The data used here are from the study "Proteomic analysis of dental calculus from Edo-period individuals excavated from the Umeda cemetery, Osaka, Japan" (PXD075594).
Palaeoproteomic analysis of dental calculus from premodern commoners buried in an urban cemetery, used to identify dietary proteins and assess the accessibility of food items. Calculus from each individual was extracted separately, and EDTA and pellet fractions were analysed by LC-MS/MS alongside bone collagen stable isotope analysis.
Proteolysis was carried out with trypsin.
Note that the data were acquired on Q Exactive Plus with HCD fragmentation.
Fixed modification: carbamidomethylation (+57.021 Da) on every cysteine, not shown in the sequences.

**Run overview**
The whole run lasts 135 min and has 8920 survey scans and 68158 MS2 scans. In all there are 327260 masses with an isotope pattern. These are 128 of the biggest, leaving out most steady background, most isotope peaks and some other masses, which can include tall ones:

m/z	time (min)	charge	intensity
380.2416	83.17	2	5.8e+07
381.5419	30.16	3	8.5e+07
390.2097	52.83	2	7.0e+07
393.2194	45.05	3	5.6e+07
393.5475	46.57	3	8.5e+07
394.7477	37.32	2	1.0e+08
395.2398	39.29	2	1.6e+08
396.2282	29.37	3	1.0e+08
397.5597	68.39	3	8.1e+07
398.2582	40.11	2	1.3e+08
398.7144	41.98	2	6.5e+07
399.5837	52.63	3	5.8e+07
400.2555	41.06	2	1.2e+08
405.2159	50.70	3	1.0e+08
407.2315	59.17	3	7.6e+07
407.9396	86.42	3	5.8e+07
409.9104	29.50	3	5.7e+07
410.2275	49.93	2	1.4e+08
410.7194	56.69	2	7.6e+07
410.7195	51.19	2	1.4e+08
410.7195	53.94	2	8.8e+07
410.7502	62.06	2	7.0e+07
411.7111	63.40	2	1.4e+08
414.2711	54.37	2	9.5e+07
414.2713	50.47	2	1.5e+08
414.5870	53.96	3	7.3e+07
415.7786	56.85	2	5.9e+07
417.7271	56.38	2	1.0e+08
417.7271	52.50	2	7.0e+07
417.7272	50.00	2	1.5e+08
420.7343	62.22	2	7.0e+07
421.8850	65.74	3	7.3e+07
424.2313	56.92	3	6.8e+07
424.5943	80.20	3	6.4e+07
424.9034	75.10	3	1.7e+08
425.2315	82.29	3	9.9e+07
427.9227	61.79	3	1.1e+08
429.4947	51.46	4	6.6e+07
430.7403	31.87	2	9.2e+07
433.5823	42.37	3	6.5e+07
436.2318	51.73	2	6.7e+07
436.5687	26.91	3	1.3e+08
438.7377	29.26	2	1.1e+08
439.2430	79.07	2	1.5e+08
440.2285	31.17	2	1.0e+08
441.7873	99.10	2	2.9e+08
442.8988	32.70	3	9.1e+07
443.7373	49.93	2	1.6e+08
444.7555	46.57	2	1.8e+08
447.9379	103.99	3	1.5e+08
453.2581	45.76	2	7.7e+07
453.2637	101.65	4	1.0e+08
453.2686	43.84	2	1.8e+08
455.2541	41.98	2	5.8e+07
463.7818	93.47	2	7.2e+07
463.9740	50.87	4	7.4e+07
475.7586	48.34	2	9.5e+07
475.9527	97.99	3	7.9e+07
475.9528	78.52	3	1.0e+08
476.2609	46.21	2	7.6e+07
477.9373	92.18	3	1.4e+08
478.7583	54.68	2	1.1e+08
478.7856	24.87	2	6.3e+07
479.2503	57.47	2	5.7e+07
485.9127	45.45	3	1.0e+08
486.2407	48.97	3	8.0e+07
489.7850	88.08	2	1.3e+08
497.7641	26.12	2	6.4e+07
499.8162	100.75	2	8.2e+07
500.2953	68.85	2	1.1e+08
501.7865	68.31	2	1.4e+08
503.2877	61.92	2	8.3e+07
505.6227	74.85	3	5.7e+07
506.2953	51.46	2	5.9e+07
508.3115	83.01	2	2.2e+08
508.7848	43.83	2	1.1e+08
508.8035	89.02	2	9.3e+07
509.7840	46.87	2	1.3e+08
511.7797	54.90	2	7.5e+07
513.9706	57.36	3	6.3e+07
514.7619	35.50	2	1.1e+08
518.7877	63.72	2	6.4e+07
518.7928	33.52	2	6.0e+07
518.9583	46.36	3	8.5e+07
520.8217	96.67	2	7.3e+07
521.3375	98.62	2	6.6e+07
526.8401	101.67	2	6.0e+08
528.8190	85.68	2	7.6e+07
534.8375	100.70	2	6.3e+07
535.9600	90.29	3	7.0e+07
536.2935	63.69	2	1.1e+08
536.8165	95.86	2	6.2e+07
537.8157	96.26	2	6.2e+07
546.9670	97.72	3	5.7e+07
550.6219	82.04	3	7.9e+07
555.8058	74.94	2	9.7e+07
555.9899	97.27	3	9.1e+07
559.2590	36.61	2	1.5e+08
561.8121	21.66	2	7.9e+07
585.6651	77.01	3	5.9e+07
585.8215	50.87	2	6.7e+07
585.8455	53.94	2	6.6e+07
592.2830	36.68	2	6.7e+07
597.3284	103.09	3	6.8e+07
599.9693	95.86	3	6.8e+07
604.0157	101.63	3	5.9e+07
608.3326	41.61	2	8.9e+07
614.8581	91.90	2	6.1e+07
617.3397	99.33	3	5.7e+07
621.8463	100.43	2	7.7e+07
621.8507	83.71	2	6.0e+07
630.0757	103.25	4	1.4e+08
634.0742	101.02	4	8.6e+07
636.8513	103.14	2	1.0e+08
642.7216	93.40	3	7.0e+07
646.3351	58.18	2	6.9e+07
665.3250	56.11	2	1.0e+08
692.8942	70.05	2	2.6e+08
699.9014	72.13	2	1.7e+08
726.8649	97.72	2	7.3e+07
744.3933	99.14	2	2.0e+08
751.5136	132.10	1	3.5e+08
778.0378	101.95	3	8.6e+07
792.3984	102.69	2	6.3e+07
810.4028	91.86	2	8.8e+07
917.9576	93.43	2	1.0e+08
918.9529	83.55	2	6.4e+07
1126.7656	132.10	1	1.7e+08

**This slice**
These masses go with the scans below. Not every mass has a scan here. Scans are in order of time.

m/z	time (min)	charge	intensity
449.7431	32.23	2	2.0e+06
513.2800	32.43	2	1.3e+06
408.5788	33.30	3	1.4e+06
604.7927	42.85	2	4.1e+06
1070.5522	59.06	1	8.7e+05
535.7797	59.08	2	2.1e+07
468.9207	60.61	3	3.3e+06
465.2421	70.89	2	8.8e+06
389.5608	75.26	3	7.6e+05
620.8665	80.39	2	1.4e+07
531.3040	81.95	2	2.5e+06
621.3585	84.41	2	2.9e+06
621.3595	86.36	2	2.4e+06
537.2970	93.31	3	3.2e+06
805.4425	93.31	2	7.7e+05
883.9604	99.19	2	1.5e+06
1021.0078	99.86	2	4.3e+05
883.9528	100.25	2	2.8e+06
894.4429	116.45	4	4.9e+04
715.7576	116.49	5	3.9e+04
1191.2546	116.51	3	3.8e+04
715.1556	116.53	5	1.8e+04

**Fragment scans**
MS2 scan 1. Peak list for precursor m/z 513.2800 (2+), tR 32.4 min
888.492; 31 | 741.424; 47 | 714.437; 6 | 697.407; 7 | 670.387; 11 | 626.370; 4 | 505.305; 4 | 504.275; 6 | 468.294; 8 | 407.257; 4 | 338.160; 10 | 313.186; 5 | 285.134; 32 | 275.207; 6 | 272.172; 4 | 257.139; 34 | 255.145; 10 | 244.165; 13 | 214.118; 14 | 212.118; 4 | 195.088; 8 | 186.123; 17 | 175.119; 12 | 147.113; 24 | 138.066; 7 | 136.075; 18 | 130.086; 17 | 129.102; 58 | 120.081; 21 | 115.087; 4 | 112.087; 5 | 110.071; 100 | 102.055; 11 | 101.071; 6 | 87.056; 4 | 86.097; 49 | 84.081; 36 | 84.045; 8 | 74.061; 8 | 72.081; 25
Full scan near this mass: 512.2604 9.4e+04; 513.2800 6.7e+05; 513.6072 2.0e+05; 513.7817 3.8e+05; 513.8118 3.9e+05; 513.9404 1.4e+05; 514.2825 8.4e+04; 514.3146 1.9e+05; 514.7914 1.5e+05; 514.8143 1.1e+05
Sequence: HFATTPVPR
ID confidence: 0.99
Peak identities: 72.08 V immonium, 74.06 T immonium, 110.07 H immonium, 112.09 R-NH3 immonium, 120.08 F immonium, 175.12 y1, 255.15 y2-NH3, 257.14 a2, 272.17 y2, 285.13 b2, 338.16 b3-H2O, 468.29 y4, 504.28 prec-H2O^2+, 670.39 y6, 741.42 y7, 888.49 y8

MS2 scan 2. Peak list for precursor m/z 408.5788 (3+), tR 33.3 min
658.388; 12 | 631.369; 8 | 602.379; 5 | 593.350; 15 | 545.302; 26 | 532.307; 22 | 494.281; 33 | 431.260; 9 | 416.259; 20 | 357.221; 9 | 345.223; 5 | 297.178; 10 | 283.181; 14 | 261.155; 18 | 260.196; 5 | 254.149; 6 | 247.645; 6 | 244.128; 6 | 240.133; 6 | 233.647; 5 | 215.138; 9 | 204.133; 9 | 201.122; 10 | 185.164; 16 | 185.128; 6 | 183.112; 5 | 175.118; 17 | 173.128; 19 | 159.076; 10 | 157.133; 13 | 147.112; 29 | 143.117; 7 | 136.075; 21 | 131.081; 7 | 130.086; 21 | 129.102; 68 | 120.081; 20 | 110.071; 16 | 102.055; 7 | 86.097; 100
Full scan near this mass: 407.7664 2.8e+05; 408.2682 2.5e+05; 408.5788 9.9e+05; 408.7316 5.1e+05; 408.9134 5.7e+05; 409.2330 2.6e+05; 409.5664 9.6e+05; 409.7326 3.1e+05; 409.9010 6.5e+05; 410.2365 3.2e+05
Sequence: SLRHVVTGLGGK
ID confidence: 0.99
Peak identities: 86.10 L/I immonium, 110.07 H immonium, 129.10 y1-H2O, 130.09 y1-NH3, 131.08 y3^2+, 147.11 y1, 159.08 TG internal, 173.13 a2, 183.11 b2-H2O, 201.12 b2, 204.13 y2, 244.13 y3-NH3, 247.65 b4^2+, 261.16 y3, 297.18 b5^2+, 357.22 b3, 431.26 y5, 494.28 b4, 532.31 y6, 593.35 b5, 631.37 y7

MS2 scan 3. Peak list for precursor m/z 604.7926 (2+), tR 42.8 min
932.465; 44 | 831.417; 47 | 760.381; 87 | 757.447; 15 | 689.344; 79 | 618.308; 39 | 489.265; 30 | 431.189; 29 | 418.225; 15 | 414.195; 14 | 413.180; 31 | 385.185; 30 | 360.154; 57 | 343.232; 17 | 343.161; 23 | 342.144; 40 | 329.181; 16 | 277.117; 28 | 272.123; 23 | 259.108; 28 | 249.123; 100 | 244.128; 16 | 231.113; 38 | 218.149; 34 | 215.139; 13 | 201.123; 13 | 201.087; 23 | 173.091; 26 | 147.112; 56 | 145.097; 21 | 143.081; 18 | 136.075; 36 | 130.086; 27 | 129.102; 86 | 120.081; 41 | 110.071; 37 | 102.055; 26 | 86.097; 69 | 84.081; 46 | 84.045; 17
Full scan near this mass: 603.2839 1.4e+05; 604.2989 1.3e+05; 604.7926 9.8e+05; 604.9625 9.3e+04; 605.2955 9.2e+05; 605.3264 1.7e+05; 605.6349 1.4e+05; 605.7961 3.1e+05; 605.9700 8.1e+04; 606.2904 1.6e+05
Sequence: EFTAAAEAAEAK
ID confidence: 0.99
Peak identities: 84.05 E-H2O immonium, 84.08 K-NH3 immonium, 102.06 a1, 120.08 F immonium, 129.10 y1-H2O, 130.09 y1-NH3, 143.08 AA internal, 145.10 TA-CO internal, 147.11 y1, 173.09 TA internal, 201.09 AE internal, 201.12 y2-NH3, 218.15 y2, 244.13 TAA internal, 249.12 a2, 259.11 b2-H2O, 272.12 AAE internal, 277.12 b2, 329.18 y3-H2O, 343.16 AAAE internal, 360.15 b3-H2O, 418.23 y4, 431.19 b4-H2O, 489.27 y5, 618.31 y6, 689.34 y7, 760.38 y8, 831.42 y9, 932.47 y10

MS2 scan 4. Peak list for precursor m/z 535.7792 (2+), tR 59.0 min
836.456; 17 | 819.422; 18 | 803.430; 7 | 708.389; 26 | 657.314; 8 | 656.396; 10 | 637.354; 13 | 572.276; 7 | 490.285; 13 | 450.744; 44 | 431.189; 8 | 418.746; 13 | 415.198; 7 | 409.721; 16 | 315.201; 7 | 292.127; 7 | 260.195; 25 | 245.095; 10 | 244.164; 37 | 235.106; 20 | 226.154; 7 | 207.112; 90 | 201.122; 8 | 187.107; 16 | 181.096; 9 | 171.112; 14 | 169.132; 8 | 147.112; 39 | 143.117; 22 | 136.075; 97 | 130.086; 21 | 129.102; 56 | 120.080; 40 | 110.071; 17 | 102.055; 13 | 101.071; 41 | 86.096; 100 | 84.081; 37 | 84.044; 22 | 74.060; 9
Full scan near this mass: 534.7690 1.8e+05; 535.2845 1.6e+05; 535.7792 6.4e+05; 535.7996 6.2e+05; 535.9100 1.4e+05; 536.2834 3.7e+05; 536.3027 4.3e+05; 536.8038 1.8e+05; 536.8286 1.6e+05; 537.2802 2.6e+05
Sequence: AYQAFTEIK
ID confidence: 0.99
Peak identities: 74.06 T immonium, 84.04 E-H2O immonium, 84.08 K-NH3 immonium, 86.10 L/I immonium, 101.07 Q immonium, 102.06 E immonium, 120.08 F immonium, 129.10 y1-H2O, 130.09 y1-NH3, 136.08 Y immonium, 147.11 y1, 207.11 a2, 235.11 b2, 260.20 y2, 292.13 YQ internal, 409.72 y7-H2O^2+, 490.29 y4, 637.35 y5, 708.39 y6, 819.42 y7-NH3

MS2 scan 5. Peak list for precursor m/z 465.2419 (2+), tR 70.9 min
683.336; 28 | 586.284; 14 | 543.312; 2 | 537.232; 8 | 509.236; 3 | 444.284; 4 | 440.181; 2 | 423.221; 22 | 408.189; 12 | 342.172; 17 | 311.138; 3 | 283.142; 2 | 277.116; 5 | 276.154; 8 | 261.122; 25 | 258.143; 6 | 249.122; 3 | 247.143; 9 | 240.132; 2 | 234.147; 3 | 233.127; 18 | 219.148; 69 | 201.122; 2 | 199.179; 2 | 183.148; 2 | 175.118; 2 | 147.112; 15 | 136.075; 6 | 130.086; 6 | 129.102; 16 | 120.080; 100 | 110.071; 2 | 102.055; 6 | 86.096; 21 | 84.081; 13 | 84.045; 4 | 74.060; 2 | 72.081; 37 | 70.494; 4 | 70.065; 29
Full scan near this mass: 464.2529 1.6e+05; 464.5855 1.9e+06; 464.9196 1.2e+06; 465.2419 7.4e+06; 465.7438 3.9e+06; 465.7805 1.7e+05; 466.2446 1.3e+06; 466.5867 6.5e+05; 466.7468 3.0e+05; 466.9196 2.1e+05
Sequence: FVPYFEK
ID confidence: 0.85
Other possibilities: none of these, probability 0.15
Peak identities: 70.07 P immonium, 72.08 V immonium, 84.05 E-H2O immonium, 84.08 K-NH3 immonium, 102.06 E immonium, 120.08 F immonium, 129.10 y1-H2O, 130.09 y1-NH3, 136.08 Y immonium, 147.11 y1, 219.15 a2, 233.13 PY-CO internal, 247.14 b2, 249.12 FE-CO internal, 258.14 y2-H2O, 261.12 PY internal, 276.15 y2, 277.12 FE internal, 283.14 YF-CO internal, 311.14 YF internal, 342.17 y5^2+, 408.19 PYF internal, 423.22 y3, 440.18 YFE internal, 537.23 PYFE internal, 586.28 y4, 683.34 y5

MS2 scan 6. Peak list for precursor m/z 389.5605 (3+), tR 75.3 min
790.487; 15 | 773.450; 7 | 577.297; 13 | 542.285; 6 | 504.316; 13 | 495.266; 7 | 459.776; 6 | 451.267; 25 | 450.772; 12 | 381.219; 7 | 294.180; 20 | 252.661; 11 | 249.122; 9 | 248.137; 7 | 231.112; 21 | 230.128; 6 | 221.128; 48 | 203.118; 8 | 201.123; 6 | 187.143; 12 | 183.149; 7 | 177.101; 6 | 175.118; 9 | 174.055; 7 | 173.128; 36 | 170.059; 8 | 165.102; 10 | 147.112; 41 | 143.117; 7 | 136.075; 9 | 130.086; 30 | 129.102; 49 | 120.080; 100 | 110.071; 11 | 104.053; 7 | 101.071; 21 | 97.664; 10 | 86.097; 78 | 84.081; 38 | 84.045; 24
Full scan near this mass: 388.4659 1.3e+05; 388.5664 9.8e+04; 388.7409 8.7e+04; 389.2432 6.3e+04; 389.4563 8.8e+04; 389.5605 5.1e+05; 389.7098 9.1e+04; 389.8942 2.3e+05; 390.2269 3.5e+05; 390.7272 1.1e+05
Sequence: TFQNIRLFK
ID confidence: 0.99
Peak identities: 84.05 Q-NH3 immonium, 84.08 K-NH3 immonium, 86.10 L/I immonium, 101.07 Q immonium, 120.08 F immonium, 129.10 y1-H2O, 130.09 y1-NH3, 147.11 y1, 221.13 a2, 231.11 b2-H2O, 249.12 b2, 294.18 y2, 451.27 y7-NH3^2+, 459.78 y7^2+, 790.49 y6

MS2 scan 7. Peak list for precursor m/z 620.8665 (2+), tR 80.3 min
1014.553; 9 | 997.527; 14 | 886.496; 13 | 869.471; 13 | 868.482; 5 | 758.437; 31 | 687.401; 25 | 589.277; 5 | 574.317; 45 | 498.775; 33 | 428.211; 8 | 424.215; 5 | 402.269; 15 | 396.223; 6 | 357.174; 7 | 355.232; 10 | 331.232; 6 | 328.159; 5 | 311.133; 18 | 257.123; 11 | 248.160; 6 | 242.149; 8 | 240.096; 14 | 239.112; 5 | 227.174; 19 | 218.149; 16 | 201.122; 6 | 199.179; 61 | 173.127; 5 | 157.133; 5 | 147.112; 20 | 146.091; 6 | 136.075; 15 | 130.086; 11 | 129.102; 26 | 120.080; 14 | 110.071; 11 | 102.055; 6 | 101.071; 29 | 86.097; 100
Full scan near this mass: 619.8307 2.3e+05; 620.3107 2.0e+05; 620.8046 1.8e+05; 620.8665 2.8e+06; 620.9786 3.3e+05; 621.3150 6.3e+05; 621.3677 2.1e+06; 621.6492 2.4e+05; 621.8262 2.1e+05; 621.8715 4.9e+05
Sequence: LIQQAIGDALAK
ID confidence: 0.99
Peak identities: 86.10 L/I immonium, 101.07 Q immonium, 129.10 y1-H2O, 130.09 y1-NH3, 147.11 y1, 199.18 a2, 201.12 y2-NH3, 218.15 y2, 227.17 b2, 242.15 IQ internal, 257.12 QQ internal, 328.16 QQA internal, 331.23 y3, 355.23 b3, 357.17 AIGD internal, 402.27 y4, 498.78 y10-H2O^2+, 574.32 y6, 687.40 y7, 758.44 y8, 868.48 y9-H2O, 869.47 y9-NH3, 886.50 y9, 997.53 y10-NH3, 1014.55 y10

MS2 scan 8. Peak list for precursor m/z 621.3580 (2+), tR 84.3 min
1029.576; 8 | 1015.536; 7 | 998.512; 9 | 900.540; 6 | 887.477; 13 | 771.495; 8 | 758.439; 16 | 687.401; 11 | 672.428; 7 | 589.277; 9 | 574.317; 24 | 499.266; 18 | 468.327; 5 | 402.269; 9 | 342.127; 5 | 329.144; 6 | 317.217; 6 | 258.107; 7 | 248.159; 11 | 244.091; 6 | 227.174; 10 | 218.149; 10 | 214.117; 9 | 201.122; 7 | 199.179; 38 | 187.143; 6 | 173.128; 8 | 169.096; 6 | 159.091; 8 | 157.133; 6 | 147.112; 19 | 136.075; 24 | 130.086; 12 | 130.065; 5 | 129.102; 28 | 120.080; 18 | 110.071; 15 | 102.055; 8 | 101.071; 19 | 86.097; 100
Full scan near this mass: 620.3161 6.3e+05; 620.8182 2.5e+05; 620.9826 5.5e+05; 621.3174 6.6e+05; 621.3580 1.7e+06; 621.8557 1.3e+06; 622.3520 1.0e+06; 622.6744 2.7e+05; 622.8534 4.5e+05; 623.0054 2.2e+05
Against scan 7, the neutral mass is about 0.98 Da heavier. The peaks in common include that scan's b2, y1, y2, y4, y6, y7 and y8. Shifted by that mass: that scan's y9 to 887.48, y10 to 1015.54.
Sequence: LIQQ[+0.9840]AIGDALAK
ID confidence: 0.99
Peak identities: 86.10 L/I immonium, 101.07 Q immonium, 129.10 y1-H2O, 130.09 y1-NH3, 147.11 y1, 199.18 a2, 201.12 y2-NH3, 218.15 y2, 227.17 b2, 244.09 GDA internal, 258.11 QQ[+0.9840] internal, 329.14 QQ[+0.9840]A internal, 402.27 y4, 499.27 y10-H2O^2+, 574.32 y6, 687.40 y7, 758.44 y8, 887.48 y9, 998.51 y10-NH3, 1015.54 y10

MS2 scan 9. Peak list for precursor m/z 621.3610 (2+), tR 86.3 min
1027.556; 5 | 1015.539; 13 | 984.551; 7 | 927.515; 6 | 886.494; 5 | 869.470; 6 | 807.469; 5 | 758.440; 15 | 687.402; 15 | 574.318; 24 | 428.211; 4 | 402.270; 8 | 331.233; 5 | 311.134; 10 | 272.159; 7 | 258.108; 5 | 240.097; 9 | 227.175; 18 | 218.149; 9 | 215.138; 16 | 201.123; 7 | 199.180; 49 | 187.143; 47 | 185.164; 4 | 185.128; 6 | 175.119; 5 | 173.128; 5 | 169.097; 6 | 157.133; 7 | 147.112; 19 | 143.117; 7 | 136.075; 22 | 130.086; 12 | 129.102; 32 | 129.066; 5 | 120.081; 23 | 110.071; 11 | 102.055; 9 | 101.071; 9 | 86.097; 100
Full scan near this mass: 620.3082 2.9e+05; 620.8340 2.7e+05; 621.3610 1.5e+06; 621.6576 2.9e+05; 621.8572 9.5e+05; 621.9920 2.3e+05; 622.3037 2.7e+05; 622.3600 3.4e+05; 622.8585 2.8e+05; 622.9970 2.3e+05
Same precursor as scan 8, but 2 min later. A modification may sit on another residue here, which would move the fragments between the two sites. Shared peaks include that scan's b2, y1, y2, y4, y6, y7, y8 and y10.
Sequence: LIQ[+0.9840]QAIGDALAK
ID confidence: 0.98
Peak identities: 86.10 L/I immonium, 101.07 Q immonium, 129.10 y1-H2O, 130.09 y1-NH3, 147.11 y1, 157.13 AI-CO internal, 185.13 AI internal, 199.18 a2, 201.12 y2-NH3, 218.15 y2, 227.18 b2, 258.11 Q[+0.9840]Q internal, 331.23 y3, 402.27 y4, 574.32 y6, 687.40 y7, 758.44 y8, 869.47 y9-NH3, 886.49 y9, 1015.54 y10

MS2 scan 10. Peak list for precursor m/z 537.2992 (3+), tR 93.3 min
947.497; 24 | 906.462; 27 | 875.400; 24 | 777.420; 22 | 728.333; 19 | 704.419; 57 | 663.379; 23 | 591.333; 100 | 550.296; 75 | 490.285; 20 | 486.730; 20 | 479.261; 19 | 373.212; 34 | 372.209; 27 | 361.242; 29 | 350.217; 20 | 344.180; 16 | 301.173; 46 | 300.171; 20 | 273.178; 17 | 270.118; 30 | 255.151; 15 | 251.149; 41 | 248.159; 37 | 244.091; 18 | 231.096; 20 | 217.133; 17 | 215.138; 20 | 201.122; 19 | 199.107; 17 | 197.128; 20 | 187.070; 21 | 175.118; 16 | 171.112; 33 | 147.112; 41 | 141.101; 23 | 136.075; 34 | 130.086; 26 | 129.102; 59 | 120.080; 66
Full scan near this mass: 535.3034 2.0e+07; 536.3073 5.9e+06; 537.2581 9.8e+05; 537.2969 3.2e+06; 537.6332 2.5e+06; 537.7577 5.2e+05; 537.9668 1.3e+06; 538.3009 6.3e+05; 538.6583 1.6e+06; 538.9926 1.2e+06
Sequence: IHVEALGGEITELTK
ID confidence: 0.99
Peak identities: 129.10 y1-H2O, 130.09 y1-NH3, 147.11 y1, 171.11 LG internal, 187.07 GE internal, 197.13 IT-H2O internal, 215.14 IT internal, 231.10 TE internal, 244.09 GGE internal, 248.16 y2, 251.15 b2, 344.18 EIT internal, 350.22 b3, 361.24 y3, 479.26 b4, 490.29 y4, 550.30 b5, 591.33 y5, 663.38 b6, 704.42 y6, 777.42 b8, 906.46 b9, 947.50 y9

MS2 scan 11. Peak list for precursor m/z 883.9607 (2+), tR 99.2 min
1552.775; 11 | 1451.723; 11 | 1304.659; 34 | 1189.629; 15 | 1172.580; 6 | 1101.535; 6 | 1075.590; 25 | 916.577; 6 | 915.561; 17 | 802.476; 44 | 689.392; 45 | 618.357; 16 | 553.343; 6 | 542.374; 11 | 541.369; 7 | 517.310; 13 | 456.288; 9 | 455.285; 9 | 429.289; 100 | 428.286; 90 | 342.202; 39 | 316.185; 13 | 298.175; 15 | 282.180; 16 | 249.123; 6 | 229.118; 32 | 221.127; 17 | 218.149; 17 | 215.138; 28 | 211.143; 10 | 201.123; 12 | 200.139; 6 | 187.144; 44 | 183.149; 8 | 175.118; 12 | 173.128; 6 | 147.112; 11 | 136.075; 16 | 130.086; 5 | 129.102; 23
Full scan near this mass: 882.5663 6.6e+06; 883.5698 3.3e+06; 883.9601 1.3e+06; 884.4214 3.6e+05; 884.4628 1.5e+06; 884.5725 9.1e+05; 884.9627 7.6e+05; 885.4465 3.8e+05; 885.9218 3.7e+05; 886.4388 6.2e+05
Sequence: TITFDNCIIATGSVVR
ID confidence: 0.99
Peak identities: 175.12 y1, 187.14 a2, 215.14 b2, 221.13 TF-CO internal, 249.12 TF internal, 298.18 b3-H2O, 316.19 b3, 517.31 y5, 618.36 y6, 689.39 y7, 802.48 y8, 915.56 y9, 1075.59 y10, 1189.63 y11, 1304.66 y12, 1451.72 y13, 1552.78 y14

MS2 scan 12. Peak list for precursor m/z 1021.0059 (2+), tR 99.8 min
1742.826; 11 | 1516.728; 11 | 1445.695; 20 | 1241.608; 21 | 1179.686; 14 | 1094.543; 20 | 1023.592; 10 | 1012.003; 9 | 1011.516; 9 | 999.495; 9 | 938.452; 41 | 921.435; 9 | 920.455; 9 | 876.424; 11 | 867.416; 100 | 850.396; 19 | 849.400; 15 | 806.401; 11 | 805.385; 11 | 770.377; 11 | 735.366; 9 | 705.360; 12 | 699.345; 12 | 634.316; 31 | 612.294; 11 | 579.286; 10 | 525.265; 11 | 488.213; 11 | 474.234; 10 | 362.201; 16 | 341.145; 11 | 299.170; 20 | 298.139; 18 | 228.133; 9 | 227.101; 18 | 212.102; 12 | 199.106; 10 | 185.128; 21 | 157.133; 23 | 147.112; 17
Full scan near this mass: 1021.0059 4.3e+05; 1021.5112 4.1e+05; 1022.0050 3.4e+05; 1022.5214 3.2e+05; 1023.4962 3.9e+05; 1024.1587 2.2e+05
Sequence: AINPEAGFFGVAPGTSYKTN
ID confidence: 0.99
Peak identities: 157.13 a2, 185.13 b2, 199.11 PE-CO internal, 212.10 NP internal, 227.10 PE internal, 228.13 IN internal, 298.14 PEA internal, 299.17 b3, 341.15 NPE internal, 362.20 y3, 525.27 b5, 612.29 y5, 634.32 PGTSYK internal, 849.40 y8-H2O, 850.40 y8-NH3, 867.42 y8, 921.44 y9-NH3, 938.45 y9, 1012.00 prec-H2O^2+, 1094.54 y11, 1241.61 y12, 1445.70 y14, 1516.73 b16, 1742.83 y17

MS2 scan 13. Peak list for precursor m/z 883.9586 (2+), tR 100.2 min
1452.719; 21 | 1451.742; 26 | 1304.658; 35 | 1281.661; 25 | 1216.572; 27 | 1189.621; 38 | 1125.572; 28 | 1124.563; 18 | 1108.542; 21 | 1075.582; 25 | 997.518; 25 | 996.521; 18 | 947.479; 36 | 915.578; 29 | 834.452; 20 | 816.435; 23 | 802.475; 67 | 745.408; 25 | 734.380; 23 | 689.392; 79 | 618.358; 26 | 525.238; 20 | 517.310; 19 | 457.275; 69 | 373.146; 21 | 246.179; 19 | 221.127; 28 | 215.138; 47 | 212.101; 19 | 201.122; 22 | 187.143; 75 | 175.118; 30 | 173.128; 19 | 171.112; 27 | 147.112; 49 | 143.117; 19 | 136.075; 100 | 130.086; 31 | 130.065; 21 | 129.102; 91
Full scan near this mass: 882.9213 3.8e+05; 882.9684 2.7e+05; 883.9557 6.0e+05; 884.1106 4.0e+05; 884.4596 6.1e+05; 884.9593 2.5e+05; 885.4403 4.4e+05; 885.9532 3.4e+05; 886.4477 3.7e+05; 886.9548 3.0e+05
The same precursor as scan 11. Shared peaks include that scan's y6, y7, y8, y9, y10, y11, y12 and y13.
Sequence: TITFDNCIIATGSVVR
ID confidence: 0.99
Peak identities: 175.12 y1, 187.14 a2, 215.14 b2, 517.31 y5, 618.36 y6, 689.39 y7, 802.48 y8, 915.58 y9, 1075.58 y10, 1189.62 y11, 1304.66 y12, 1451.74 y13

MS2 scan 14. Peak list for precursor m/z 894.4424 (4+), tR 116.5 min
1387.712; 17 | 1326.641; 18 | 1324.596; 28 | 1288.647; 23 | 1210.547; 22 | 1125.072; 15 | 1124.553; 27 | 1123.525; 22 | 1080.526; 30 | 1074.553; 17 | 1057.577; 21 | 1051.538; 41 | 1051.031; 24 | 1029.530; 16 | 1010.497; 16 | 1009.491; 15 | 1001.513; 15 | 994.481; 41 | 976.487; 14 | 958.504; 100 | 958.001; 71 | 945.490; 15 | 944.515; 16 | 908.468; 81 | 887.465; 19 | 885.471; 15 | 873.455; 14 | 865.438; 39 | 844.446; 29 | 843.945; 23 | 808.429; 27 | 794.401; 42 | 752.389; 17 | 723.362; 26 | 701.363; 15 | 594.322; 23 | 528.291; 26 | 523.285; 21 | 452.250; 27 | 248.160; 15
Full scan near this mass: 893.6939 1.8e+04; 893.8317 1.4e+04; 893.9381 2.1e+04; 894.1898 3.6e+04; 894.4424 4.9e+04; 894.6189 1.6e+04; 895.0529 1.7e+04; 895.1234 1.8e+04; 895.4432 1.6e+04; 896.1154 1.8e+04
Sequence: KYHVPGTRGYELTIAEVWFNSEEAAEAAGFTK picked at isotope +3
ID confidence: 0.95
Peak identities: 248.16 y2, 452.25 y4, 523.29 y5, 528.29 b4, 594.32 y6, 701.36 b12^2+, 723.36 y7, 794.40 y8, 808.43 b14^2+, 843.95 b15^2+, 844.45 b15^2+ iso1, 865.44 y9, 908.47 b16^2+, 958.00 b17^2+, 958.50 b17^2+ iso1, 994.48 y10, 1123.53 y11, 1210.55 y12, 1288.65 b11, 1324.60 y13

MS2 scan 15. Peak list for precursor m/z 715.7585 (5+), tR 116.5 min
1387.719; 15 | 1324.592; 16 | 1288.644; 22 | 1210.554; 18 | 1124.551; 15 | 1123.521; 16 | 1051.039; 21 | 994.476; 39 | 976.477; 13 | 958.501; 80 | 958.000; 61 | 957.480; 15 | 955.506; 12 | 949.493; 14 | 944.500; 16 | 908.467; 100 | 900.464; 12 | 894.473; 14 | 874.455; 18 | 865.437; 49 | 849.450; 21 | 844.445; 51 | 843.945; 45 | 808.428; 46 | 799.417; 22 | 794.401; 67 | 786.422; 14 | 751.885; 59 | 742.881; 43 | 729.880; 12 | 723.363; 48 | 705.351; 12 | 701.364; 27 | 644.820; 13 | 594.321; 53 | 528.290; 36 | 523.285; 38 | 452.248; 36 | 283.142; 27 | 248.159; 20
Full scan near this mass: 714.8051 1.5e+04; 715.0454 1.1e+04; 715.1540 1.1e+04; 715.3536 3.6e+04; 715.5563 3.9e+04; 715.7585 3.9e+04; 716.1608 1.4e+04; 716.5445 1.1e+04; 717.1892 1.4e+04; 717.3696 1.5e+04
Sequence: KYHVPGTRGYELTIAEVWFNSEEAAEAAGFTK picked at isotope +3
ID confidence: 0.99
Peak identities: 248.16 y2, 452.25 y4, 523.29 y5, 528.29 b4, 594.32 y6, 644.82 b11^2+, 701.36 b12^2+, 705.35 y7-H2O, 723.36 y7, 742.88 b13-H2O^2+, 751.89 b13^2+, 794.40 y8, 799.42 b14-H2O^2+, 808.43 b14^2+, 843.95 b15^2+, 844.45 b15^2+ iso1, 865.44 y9, 908.47 b16^2+, 949.49 b17-NH3^2+, 958.00 b17^2+, 958.50 b17^2+ iso1, 994.48 y10, 1051.04 b18^2+, 1123.52 y11, 1210.55 y12, 1288.64 b11, 1324.59 y13

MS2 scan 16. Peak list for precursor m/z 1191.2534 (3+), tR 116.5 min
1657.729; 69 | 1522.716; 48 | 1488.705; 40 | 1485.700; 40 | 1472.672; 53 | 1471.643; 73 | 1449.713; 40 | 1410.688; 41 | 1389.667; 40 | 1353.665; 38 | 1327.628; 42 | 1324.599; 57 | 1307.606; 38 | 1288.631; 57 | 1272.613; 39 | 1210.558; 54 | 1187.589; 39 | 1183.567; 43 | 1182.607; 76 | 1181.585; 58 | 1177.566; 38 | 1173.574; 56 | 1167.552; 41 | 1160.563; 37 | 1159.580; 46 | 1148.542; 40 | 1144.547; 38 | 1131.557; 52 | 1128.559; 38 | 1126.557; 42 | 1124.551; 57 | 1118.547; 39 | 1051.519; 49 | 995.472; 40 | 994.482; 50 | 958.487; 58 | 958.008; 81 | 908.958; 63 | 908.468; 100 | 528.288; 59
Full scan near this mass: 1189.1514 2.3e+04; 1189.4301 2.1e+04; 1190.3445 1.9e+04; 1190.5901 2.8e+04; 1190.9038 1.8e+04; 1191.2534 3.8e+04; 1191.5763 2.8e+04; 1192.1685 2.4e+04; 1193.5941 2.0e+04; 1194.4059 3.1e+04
Sequence: KYHVPGTRGYELTIAEVWFNSEEAAEAAGFTK
ID confidence: 0.90
Peak identities: 528.29 b4, 908.47 b16^2+, 958.01 b17^2+, 994.48 y10, 1124.55 b19^2+, 1148.54 y31^3+, 1159.58 b10, 1181.59 b20^2+, 1210.56 y12, 1288.63 b11, 1324.60 y13, 1389.67 b24^2+, 1471.64 y14, 1522.72 y28^2+, 1657.73 y15

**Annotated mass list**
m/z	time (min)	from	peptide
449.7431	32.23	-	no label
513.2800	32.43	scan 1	HFATTPVPR
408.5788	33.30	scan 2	SLRHVVTGLGGK
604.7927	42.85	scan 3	EFTAAAEAAEAK
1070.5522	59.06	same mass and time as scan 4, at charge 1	AYQAFTEIK
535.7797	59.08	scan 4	AYQAFTEIK
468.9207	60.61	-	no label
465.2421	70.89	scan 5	FVPYFEK
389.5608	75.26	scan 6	TFQNIRLFK
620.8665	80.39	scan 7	LIQQAIGDALAK
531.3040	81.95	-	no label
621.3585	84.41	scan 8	LIQQ[+0.9840]AIGDALAK
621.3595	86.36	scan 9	LIQ[+0.9840]QAIGDALAK
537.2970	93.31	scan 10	IHVEALGGEITELTK
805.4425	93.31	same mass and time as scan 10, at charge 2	IHVEALGGEITELTK
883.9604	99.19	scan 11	TITFDNCIIATGSVVR
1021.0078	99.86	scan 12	AINPEAGFFGVAPGTSYKTN
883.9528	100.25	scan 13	TITFDNCIIATGSVVR
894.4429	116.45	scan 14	KYHVPGTRGYELTIAEVWFNSEEAAEAAGFTK picked at isotope +3
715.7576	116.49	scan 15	KYHVPGTRGYELTIAEVWFNSEEAAEAAGFTK picked at isotope +3
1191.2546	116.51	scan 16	KYHVPGTRGYELTIAEVWFNSEEAAEAAGFTK
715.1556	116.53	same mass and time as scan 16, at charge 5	KYHVPGTRGYELTIAEVWFNSEEAAEAAGFTK